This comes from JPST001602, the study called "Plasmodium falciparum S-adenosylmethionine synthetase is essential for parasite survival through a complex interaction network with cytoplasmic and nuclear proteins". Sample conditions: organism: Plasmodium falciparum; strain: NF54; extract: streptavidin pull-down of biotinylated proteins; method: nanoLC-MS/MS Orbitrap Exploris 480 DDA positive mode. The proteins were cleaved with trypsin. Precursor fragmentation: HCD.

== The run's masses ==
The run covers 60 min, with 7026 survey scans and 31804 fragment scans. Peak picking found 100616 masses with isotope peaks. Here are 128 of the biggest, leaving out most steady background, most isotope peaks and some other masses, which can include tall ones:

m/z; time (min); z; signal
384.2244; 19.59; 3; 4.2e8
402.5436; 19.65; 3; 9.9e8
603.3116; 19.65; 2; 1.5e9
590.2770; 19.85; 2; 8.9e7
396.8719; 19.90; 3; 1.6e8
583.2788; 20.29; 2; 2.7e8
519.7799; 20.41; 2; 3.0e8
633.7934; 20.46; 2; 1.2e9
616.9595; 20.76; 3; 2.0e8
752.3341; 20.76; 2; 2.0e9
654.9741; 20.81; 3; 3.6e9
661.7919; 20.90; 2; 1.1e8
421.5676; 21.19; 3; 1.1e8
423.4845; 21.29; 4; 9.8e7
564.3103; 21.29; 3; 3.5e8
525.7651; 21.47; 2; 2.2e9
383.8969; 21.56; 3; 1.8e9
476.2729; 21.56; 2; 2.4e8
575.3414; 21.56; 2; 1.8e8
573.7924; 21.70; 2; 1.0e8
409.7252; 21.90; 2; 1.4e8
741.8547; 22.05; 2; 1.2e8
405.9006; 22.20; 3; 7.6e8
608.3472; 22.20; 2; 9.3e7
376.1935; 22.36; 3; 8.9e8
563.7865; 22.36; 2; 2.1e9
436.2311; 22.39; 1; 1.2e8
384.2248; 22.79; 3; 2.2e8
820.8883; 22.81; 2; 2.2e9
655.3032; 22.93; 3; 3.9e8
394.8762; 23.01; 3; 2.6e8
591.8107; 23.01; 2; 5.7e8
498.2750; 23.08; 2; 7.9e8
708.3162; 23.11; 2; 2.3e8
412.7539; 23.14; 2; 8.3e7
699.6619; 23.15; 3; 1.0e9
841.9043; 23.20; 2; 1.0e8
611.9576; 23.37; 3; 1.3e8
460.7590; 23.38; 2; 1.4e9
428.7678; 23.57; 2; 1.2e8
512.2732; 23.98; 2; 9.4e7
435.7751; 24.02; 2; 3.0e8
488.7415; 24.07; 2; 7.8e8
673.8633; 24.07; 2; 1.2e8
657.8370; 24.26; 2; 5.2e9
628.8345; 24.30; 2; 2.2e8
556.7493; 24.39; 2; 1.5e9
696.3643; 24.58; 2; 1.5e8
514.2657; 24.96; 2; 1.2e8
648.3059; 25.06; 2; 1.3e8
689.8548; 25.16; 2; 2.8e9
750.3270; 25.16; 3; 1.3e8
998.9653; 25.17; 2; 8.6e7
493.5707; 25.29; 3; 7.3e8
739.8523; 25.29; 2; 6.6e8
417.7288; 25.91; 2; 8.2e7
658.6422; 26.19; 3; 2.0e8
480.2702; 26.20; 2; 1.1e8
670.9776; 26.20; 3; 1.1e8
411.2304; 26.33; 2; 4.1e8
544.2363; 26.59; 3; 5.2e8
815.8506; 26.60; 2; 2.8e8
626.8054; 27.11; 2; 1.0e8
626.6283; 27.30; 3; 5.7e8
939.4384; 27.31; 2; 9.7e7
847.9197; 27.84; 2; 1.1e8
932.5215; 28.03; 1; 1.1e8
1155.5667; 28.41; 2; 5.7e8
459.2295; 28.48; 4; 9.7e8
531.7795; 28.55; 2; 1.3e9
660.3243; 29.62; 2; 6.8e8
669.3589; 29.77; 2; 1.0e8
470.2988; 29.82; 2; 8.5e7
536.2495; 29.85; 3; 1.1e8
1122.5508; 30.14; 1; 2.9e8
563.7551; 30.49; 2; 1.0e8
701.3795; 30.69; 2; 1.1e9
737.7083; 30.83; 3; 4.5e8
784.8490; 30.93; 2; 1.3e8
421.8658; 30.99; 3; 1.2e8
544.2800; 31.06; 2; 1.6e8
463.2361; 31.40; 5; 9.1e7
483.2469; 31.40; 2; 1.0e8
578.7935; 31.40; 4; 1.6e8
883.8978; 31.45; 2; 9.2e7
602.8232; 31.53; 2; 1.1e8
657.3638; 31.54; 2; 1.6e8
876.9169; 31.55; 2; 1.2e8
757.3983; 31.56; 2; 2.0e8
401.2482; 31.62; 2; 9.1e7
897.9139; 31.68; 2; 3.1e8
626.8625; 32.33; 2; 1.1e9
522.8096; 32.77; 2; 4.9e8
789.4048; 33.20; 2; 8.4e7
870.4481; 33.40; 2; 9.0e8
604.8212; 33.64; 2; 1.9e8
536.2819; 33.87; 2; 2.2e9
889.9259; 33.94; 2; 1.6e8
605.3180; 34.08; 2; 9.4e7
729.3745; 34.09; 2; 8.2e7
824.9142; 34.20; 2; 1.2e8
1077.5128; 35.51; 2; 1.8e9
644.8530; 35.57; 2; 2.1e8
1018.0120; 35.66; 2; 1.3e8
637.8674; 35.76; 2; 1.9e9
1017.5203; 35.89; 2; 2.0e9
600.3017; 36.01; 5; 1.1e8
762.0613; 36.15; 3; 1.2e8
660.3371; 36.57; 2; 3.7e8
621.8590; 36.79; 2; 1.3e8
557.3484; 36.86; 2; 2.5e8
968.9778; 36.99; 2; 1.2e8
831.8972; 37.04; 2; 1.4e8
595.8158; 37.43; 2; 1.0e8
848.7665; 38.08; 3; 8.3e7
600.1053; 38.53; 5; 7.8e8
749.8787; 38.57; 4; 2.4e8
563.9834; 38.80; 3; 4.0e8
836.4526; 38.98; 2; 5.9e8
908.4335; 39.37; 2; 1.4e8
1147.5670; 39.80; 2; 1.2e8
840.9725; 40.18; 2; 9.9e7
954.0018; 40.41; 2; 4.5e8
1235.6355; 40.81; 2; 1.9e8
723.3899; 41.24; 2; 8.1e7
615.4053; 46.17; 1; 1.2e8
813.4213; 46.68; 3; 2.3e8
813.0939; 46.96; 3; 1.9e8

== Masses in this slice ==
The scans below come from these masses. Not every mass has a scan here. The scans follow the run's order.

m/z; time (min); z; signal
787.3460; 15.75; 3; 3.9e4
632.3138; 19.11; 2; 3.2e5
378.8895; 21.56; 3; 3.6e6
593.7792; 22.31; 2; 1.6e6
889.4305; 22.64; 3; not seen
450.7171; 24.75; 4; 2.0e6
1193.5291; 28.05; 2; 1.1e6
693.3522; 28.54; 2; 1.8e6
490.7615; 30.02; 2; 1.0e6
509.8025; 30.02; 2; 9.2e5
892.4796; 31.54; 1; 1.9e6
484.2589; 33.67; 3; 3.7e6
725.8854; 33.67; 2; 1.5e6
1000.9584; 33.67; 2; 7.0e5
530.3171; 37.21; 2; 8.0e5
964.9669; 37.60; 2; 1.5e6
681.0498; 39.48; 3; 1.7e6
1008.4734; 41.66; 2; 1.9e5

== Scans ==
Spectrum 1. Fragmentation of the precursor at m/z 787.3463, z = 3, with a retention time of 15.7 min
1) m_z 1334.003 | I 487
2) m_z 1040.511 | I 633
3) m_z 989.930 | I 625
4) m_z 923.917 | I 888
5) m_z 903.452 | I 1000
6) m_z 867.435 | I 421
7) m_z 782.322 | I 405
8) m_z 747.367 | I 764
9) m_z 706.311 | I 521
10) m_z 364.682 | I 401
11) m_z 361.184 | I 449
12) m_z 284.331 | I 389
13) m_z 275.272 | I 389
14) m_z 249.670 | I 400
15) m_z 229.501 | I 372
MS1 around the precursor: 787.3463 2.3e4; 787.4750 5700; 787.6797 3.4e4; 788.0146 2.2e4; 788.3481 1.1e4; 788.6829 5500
Best match: GTSHMDSSSNQTSHGVISADEGR [0.60]
Fragment ions: y3 361.18; y7 747.37; y9 903.45; y10 1040.51; y18^2 923.92

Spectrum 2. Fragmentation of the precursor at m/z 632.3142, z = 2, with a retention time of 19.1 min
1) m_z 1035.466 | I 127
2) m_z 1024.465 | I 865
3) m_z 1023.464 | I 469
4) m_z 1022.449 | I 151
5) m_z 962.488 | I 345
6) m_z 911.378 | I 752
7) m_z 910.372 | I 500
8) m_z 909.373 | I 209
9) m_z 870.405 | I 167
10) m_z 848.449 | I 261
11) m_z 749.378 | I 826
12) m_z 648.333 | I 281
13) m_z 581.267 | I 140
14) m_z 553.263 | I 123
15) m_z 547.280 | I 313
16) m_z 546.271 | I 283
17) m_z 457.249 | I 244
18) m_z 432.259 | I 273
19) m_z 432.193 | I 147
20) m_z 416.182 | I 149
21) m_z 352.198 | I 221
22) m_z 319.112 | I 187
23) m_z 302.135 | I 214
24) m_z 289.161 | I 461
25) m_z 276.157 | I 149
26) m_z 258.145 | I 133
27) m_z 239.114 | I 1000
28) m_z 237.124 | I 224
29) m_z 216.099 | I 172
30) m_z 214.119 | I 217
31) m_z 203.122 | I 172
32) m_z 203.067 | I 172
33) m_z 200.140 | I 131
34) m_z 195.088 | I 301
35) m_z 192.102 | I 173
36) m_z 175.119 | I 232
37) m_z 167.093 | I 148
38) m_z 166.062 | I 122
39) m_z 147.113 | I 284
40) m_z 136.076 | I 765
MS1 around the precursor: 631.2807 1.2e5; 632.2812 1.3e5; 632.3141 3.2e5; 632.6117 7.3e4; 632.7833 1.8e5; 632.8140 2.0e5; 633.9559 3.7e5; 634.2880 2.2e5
Best match: SDVNVTTN[+0.9840]GISR [0.98]
Fragment ions: y1 175.12; y4 432.26; y5 547.28; y6 648.33; y7 749.38; y8 848.45; y9 962.49; b2 203.07; b3 302.14; b4 416.18; int GIS 258.15

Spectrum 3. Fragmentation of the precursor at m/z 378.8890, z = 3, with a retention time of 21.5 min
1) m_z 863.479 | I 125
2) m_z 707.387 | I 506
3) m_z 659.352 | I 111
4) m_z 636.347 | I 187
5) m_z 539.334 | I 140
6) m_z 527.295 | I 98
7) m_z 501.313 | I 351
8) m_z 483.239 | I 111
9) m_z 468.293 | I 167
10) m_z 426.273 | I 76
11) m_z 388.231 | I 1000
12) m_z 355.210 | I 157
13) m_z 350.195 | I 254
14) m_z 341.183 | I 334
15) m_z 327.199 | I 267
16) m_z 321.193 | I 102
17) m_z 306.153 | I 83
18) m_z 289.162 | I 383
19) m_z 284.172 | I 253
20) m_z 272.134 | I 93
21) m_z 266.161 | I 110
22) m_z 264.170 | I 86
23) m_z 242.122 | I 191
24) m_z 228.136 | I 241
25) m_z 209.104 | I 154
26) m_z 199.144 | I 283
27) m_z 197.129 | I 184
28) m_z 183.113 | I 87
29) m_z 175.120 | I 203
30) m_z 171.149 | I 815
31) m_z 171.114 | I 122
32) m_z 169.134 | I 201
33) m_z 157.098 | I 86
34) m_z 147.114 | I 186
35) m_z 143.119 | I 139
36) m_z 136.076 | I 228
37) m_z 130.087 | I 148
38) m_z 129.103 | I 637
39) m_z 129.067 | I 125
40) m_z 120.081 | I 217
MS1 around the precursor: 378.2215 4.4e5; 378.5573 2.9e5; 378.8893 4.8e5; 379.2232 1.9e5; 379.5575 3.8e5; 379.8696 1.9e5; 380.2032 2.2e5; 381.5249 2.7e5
Best match: none found

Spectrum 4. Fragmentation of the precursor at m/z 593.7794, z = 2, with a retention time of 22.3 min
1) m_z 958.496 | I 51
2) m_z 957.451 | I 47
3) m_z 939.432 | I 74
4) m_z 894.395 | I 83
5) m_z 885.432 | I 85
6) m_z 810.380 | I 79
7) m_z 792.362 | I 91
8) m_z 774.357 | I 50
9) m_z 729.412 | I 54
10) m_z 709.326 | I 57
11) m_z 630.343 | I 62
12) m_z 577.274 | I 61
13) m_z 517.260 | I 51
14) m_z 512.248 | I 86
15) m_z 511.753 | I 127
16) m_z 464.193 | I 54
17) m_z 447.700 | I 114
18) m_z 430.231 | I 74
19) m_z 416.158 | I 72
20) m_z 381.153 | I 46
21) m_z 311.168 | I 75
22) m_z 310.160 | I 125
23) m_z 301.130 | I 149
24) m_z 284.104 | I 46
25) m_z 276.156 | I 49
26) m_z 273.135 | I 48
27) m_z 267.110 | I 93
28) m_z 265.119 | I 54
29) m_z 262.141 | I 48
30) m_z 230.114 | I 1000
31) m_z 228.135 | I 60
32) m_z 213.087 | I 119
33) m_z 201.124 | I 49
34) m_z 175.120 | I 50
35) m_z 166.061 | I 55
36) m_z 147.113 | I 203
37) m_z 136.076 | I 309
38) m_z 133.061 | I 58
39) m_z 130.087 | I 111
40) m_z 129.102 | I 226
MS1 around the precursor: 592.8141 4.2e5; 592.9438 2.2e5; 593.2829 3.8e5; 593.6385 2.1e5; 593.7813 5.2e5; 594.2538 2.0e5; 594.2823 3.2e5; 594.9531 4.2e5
Best match: EHNTLNTFPN [0.99]
Fragment ions: y1 133.06; y2 230.11; b2 267.11; b3 381.15; b6 709.33; b7 810.38; b8 957.45; y2-NH3 213.09; b4-H2O 464.19; b5-H2O 577.27; b7-H2O 792.36; b8-H2O 939.43; int LN 228.14; int TLNT 430.23

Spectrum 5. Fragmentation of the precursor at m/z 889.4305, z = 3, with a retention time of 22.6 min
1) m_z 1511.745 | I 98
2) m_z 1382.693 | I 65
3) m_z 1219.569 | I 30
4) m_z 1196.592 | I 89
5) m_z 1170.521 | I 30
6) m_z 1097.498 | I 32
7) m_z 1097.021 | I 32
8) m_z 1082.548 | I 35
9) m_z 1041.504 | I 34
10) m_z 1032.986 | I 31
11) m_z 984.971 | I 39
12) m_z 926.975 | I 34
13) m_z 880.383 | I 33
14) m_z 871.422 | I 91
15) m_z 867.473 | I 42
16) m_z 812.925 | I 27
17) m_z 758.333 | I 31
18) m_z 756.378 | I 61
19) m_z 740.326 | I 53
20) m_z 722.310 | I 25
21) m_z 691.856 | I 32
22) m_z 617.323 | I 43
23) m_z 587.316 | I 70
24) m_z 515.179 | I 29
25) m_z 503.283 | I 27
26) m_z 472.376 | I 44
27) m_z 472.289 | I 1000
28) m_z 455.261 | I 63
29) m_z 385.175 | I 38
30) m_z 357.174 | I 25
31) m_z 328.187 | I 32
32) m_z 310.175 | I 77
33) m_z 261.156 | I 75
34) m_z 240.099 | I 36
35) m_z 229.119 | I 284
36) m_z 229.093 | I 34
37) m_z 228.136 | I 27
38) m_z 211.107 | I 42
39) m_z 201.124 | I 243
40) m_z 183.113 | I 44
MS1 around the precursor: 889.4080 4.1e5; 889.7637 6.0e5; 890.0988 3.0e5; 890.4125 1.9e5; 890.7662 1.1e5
Best match: EVVEQNDNNIESVNTNHINEINK [0.99]
Fragment ions: y2 261.16; y4 503.28; y5 617.32; y7 867.47; y9 1082.55; y10 1196.59; y12 1382.69; y12^2 691.86; y13 1511.75; y13^2 756.38; y14^2 812.93; y16^2 926.98; y18^2 1041.50; y21^2 1219.57; b2 229.12; b3 328.19; y18-NH3^2 1032.99; y19-NH3^2 1097.02; b2-H2O 211.11; b3-H2O 310.18; a2 201.12; int NI 228.14; int NN 229.09; int VEQ 357.17

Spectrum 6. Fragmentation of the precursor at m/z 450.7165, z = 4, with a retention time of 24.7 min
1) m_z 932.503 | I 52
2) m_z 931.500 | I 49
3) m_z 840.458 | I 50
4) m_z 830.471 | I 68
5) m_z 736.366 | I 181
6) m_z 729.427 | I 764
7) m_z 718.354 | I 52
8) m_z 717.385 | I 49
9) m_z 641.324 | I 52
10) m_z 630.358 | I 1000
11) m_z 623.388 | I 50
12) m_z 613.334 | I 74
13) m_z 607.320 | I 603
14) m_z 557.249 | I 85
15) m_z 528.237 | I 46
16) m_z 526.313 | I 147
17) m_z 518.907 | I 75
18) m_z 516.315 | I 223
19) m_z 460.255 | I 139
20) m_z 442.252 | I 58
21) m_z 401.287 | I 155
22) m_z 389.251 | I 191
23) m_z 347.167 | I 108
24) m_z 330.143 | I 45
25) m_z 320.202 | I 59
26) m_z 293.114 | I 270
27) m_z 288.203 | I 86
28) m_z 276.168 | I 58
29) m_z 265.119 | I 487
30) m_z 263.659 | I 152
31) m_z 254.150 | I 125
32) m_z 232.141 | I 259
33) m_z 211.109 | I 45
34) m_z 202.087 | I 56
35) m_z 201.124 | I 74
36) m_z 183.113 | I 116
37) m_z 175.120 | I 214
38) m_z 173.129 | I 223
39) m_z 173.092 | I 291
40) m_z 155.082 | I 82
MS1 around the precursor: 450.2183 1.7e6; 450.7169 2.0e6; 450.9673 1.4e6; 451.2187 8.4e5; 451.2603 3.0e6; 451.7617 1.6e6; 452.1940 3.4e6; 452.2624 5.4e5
Best match: LNEEDHMYEIHLTR [0.90]
Fragment ions: y1 175.12; y2 276.17; y3 389.25; y4 526.31; y4^2 263.66; y5^2 320.20; y7 931.50; b2-NH3 211.11; y7 isotope 932.50
Likely interfering peptide: ATVNDILR [z=2] - b2 173.09; y2 288.20; y3 401.29; y4 516.32; y5 630.36; y6 729.43; y7 830.47

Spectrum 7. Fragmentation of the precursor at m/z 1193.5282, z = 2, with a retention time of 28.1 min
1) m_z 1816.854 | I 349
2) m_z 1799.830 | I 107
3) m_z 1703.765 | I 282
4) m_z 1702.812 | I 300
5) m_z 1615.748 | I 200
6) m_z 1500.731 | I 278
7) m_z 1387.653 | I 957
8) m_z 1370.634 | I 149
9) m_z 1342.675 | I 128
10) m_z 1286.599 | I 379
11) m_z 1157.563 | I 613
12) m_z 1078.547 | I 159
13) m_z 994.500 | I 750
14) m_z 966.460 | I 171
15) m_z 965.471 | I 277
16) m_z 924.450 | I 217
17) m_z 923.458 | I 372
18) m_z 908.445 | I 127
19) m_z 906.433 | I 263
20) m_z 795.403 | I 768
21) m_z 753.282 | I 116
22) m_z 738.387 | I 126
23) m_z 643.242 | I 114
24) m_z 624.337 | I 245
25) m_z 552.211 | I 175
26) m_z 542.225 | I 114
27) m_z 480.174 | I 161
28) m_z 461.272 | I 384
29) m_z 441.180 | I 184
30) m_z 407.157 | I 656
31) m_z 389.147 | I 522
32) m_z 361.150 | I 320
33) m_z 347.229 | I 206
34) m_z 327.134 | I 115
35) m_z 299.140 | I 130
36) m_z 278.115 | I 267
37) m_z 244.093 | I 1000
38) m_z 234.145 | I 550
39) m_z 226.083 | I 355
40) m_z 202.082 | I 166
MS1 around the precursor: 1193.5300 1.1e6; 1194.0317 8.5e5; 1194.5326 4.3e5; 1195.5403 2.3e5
Best match: ENYYNSDITEYAQGNYNISK [0.99]
Fragment ions: y2 234.15; y3 347.23; y4 461.27; y5 624.34; y6 738.39; y7 795.40; y8 923.46; y9 994.50; y10 1157.56; y11 1286.60; y12 1387.65; y13 1500.73; y14 1615.75; y15 1702.81; y16 1816.85; b2 244.09; b3 407.16; y8-NH3 906.43; y12-NH3 1370.63; y16-NH3 1799.83; b2-H2O 226.08; b3-H2O 389.15; b4-H2O 552.21; b6-H2O 753.28; int NS 202.08; int NY 278.12; int YY-CO 299.14; int YY 327.13; int NYY 441.18; int YNSD 480.17

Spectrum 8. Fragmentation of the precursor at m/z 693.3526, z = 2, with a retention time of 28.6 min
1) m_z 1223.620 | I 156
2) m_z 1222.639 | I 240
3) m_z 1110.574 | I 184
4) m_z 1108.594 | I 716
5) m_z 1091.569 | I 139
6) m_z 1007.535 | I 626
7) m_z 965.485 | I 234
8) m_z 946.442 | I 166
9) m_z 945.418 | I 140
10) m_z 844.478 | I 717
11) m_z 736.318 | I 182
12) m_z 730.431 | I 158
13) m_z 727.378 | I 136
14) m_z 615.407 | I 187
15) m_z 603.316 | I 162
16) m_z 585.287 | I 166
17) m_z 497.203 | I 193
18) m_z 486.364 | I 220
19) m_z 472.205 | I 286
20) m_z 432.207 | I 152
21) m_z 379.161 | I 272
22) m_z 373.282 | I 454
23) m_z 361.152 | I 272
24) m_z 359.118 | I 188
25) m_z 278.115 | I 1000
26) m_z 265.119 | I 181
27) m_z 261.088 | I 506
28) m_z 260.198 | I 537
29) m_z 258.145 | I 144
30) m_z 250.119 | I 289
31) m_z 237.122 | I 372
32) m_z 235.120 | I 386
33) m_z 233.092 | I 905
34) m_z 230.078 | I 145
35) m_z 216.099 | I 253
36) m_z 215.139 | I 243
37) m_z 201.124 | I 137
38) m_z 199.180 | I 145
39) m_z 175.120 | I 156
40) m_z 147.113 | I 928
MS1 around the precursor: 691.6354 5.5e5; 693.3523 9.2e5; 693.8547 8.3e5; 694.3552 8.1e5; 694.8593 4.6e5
Best match: YNTYNDEILLK [0.99]
Fragment ions: y1 147.11; y2 260.20; y3 373.28; y4 486.36; y5 615.41; y6 730.43; y7 844.48; y8 1007.54; y9 1108.59; y10 1222.64; b2 278.12; b3 379.16; y9-NH3 1091.57; y10-NH3^2 603.32; b2-NH3 261.09; b3-H2O 361.15; a2 250.12; int NT 216.10; int ND 230.08; int TY-CO 237.12; int TY 265.12; int NDE 359.12; int NDEI 472.21

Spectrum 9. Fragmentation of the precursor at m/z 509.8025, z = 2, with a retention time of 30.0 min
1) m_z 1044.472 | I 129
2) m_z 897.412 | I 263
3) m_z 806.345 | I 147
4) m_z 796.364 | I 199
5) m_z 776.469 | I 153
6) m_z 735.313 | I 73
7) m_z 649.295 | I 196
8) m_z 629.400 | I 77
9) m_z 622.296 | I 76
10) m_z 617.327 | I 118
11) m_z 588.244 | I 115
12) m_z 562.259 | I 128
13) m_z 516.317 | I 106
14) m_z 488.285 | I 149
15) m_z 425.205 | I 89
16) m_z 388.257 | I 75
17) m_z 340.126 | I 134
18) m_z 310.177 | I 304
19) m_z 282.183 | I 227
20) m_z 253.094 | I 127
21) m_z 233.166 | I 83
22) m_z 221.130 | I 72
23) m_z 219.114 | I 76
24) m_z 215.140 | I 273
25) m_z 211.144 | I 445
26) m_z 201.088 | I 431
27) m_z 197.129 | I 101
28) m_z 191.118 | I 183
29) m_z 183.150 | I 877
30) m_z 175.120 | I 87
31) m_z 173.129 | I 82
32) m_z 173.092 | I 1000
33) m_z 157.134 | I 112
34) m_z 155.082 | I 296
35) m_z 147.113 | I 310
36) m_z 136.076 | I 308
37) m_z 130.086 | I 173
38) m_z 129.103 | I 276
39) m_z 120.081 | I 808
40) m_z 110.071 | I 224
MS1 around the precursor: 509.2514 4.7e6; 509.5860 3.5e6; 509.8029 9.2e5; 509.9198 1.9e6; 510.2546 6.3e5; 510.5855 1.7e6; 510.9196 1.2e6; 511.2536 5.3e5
Best match: EIFIQLQK [0.99]
Fragment ions: y1 147.11; y3 388.26; y4 516.32; y5 629.40; y6 776.47; y1-H2O 129.10; y1-NH3 130.09; a2 215.14; imm. F 120.08
Likely interfering peptide: AEPLAFTFSHDYK [z=3] - b2 201.09; y2 310.18; y3 425.21; y5 649.30; y6 796.36; y7 897.41

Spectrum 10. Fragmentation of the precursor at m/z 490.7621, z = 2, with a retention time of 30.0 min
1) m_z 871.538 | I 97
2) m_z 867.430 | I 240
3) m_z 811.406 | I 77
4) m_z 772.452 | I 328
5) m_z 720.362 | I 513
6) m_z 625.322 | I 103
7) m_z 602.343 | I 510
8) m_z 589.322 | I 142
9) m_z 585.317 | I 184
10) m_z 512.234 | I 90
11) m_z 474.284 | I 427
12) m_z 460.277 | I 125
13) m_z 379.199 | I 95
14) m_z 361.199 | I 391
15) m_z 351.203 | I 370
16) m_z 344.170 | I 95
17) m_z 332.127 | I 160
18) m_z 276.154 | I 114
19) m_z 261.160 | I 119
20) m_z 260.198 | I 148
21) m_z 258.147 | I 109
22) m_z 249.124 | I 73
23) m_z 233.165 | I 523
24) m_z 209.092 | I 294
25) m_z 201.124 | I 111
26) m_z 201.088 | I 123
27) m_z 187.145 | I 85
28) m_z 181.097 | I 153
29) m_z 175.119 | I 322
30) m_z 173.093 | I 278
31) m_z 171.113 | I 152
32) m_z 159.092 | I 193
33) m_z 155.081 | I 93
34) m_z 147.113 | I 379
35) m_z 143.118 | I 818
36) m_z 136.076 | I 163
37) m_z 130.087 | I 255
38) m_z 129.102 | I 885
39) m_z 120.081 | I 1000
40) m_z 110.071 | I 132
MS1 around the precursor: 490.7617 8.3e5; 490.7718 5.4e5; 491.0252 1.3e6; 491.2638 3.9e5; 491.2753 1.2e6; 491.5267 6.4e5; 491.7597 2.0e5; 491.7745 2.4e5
Best match: LFMEALEK [0.99]
Fragment ions: y1 147.11; y2 276.15; y4 460.28; y5 589.32; y6 720.36; y7 867.43; b2 261.16; y1-H2O 129.10; y1-NH3 130.09; y2-H2O 258.15; a2 233.17; int MEA 332.13; imm. F 120.08

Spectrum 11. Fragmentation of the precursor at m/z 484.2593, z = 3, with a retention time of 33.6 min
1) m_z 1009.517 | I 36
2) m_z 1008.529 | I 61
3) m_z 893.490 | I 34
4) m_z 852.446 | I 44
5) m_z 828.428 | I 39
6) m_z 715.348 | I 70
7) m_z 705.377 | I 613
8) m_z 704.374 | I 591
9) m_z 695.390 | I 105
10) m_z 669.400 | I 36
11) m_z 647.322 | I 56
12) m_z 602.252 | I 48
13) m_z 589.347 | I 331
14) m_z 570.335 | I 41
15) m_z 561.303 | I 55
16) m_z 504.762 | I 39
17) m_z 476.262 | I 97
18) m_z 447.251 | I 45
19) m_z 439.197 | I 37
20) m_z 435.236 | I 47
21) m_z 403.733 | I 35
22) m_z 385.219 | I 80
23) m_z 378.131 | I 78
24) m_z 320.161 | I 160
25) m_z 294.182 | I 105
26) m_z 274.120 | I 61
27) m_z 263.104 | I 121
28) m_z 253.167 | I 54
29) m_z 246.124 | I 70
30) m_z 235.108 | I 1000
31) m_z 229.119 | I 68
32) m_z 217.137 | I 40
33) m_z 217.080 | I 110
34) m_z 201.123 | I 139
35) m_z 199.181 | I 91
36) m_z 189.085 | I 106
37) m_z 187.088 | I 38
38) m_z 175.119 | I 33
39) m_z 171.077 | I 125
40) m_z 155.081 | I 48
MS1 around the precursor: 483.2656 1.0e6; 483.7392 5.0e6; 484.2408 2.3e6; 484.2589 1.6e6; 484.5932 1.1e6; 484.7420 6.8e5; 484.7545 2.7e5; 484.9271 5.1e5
Best match: TDLLDSHVYIFK [0.90]
Fragment ions: y2 294.18; y4 570.34; y5 669.40; y6^2 403.73; y7 893.49; y7^2 447.25; y8 1008.53; y8^2 504.76; y9^2 561.30; b2 217.08; a2 189.09

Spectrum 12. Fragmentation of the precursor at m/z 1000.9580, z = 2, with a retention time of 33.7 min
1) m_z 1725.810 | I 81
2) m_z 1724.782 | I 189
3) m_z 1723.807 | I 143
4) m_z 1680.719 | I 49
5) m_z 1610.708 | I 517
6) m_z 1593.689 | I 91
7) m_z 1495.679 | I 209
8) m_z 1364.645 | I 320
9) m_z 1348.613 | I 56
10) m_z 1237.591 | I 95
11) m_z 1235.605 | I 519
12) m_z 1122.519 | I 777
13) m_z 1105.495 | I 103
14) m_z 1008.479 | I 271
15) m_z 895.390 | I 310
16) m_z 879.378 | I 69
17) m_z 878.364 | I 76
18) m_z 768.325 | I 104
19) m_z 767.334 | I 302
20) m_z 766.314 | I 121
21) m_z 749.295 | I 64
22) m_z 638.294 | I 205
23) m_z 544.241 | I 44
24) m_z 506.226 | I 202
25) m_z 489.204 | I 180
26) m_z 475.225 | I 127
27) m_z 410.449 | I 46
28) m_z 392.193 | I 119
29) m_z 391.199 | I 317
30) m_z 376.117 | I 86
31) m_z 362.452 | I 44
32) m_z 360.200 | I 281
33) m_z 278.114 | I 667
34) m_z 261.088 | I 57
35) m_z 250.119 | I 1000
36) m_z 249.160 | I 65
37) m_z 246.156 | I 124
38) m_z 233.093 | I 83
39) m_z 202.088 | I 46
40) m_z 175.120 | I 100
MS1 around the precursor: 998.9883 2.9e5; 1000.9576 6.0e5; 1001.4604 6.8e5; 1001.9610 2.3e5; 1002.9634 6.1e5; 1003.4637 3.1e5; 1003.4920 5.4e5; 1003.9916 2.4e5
Best match: NYIDMEINLQEYDNAR [0.99]
Fragment ions: y1 175.12; y2 246.16; y3 360.20; y4 475.23; y5 638.29; y6 767.33; y7 895.39; y8 1008.48; y9 1122.52; y10 1235.61; y11 1364.65; y12 1495.68; y13 1610.71; y14 1723.81; b2 278.11; b3 391.20; b4 506.23; b6 766.31; y7-NH3 878.36; y9-NH3 1105.50; y13-NH3 1593.69; b2-NH3 261.09; b4-NH3 489.20; a2 250.12; int DME 376.12

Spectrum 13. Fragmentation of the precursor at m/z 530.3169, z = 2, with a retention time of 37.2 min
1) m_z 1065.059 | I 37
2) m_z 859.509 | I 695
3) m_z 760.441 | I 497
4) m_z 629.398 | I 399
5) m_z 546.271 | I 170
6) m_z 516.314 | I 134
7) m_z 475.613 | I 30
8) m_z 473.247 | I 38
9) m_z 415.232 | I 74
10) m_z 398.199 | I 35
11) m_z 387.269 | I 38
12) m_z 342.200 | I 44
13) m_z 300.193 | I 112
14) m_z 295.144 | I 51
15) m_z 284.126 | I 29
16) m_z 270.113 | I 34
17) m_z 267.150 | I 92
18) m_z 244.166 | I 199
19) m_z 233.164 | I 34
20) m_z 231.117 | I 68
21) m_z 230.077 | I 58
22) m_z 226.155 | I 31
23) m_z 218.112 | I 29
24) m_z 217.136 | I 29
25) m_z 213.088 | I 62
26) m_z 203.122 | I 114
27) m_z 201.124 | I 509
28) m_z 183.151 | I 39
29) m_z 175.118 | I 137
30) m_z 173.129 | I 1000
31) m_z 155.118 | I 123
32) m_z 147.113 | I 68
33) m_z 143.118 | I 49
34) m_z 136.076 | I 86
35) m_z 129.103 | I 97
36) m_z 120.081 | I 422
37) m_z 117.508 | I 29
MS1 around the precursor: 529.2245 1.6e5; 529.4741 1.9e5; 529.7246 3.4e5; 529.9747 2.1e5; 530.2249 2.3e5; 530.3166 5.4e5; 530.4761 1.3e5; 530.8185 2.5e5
Best match: SIVMLEVLR [0.99]
Fragment ions: y1 175.12; y3 387.27; y4 516.31; y5 629.40; y6 760.44; y7 859.51; b2 201.12; b3 300.19; a2 173.13; int VM-CO 203.12; int VM 231.12; int LEV 342.20

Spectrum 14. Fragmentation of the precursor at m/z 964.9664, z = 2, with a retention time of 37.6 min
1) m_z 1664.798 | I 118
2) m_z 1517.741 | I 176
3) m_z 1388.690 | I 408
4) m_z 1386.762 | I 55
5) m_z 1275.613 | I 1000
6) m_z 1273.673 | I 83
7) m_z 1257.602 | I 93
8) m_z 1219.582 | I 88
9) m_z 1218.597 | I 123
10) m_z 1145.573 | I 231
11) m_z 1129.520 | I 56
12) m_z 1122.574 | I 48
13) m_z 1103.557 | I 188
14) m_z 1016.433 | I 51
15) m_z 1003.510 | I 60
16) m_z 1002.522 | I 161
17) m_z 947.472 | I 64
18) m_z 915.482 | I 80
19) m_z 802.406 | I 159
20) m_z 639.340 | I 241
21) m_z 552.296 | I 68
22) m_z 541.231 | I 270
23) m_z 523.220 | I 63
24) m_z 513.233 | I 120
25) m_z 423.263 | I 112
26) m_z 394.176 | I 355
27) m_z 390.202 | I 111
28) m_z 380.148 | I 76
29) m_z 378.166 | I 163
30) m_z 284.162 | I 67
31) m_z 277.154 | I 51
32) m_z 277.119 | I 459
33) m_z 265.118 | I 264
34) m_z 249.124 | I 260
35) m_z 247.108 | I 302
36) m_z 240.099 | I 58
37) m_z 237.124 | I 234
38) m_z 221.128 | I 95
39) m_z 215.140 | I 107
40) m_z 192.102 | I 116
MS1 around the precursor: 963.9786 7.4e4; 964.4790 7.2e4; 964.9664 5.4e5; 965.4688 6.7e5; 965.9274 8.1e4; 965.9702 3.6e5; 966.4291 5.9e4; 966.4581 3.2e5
Best match: YTFEIGDTSLYSEYIK [0.99]
Fragment ions: y3 423.26; y4 552.30; y5 639.34; y6 802.41; y7 915.48; y8 1002.52; y9 1103.56; y10 1218.60; y11 1275.61; y12 1388.69; y13 1517.74; y14 1664.80; b2 265.12; b4 541.23; y11-H2O 1257.60; b2-H2O 247.11; b3-H2O 394.18; b4-H2O 523.22; a2 237.12; a4 513.23; int TF-CO 221.13; int TF 249.12; int FE 277.12; int LY 277.15; int TFE 378.17; int YSE 380.15; int FEI 390.20

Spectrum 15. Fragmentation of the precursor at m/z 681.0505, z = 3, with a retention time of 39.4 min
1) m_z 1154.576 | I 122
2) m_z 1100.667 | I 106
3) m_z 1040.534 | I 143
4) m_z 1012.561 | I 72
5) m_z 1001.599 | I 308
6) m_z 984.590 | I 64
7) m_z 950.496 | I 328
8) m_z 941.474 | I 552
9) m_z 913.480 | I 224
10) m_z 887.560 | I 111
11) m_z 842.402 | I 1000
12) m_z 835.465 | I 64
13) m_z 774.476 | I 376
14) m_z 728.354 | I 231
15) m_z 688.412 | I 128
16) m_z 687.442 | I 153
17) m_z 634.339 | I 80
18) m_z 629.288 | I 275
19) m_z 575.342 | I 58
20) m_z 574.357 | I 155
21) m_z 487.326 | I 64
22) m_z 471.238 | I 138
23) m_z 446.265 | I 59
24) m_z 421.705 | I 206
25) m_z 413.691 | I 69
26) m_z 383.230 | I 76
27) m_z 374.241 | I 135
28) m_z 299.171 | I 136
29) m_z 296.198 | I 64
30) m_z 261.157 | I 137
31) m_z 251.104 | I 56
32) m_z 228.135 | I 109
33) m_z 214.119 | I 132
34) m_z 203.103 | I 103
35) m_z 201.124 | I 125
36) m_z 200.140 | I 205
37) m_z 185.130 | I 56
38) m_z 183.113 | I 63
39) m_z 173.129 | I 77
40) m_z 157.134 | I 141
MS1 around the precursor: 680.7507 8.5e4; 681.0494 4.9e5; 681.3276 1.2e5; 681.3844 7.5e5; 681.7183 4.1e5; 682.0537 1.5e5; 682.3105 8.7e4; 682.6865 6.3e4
Best match: LRDEDVNVVNLSISLLNK [0.99]
Fragment ions: y2 261.16; y3 374.24; y4 487.33; y5 574.36; y6 687.44; y7 774.48; y8 887.56; y9 1001.60; y10 1100.67; b5 629.29; b6 728.35; b7 842.40; b7^2 421.71; b8 941.47; b8^2 471.24; b9 1040.53; b10 1154.58; b11^2 634.34; y9-NH3 984.59; a8 913.48; int LS-CO 173.13; int LS-H2O 183.11; int NL-CO 200.14; int LS 201.12; int VN 214.12; int NL 228.14

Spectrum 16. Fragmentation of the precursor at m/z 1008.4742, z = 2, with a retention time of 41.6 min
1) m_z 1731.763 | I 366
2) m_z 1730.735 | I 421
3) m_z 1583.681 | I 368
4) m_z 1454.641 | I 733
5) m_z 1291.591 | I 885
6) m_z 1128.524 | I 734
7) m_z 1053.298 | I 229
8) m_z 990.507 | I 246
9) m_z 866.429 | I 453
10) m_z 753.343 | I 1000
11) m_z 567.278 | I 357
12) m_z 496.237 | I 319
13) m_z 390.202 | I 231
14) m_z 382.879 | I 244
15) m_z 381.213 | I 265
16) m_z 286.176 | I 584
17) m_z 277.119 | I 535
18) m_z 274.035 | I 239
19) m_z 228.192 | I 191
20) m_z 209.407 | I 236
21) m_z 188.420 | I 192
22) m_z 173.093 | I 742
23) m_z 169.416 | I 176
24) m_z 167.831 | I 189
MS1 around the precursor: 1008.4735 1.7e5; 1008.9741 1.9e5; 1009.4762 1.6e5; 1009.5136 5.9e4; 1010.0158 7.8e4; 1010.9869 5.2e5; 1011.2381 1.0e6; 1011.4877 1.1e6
Best match: TAIFEYYDFIGEADFSK [0.99]
Fragment ions: y3 381.21; y4 496.24; y5 567.28; y7 753.34; y8 866.43; y10 1128.52; y11 1291.59; y12 1454.64; y13 1583.68; y14 1730.74; b2 173.09; b3 286.18; int FE 277.12; int IFE 390.20

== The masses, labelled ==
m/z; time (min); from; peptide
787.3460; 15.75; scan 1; GTSHMDSSSNQTSHGVISADEGR (uncertain)
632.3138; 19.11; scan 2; SDVNVTTN[+0.9840]GISR
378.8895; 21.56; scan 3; no label
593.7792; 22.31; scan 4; EHNTLNTFPN
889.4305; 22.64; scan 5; EVVEQNDNNIESVNTNHINEINK
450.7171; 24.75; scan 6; LNEEDHMYEIHLTR
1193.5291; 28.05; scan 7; ENYYNSDITEYAQGNYNISK
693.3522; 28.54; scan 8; YNTYNDEILLK
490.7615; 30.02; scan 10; LFMEALEK
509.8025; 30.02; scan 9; EIFIQLQK
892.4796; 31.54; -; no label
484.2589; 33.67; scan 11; TDLLDSHVYIFK
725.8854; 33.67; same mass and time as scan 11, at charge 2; TDLLDSHVYIFK
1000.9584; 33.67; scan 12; NYIDMEINLQEYDNAR
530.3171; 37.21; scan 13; SIVMLEVLR
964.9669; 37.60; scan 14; YTFEIGDTSLYSEYIK
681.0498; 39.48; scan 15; LRDEDVNVVNLSISLLNK
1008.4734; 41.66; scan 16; TAIFEYYDFIGEADFSK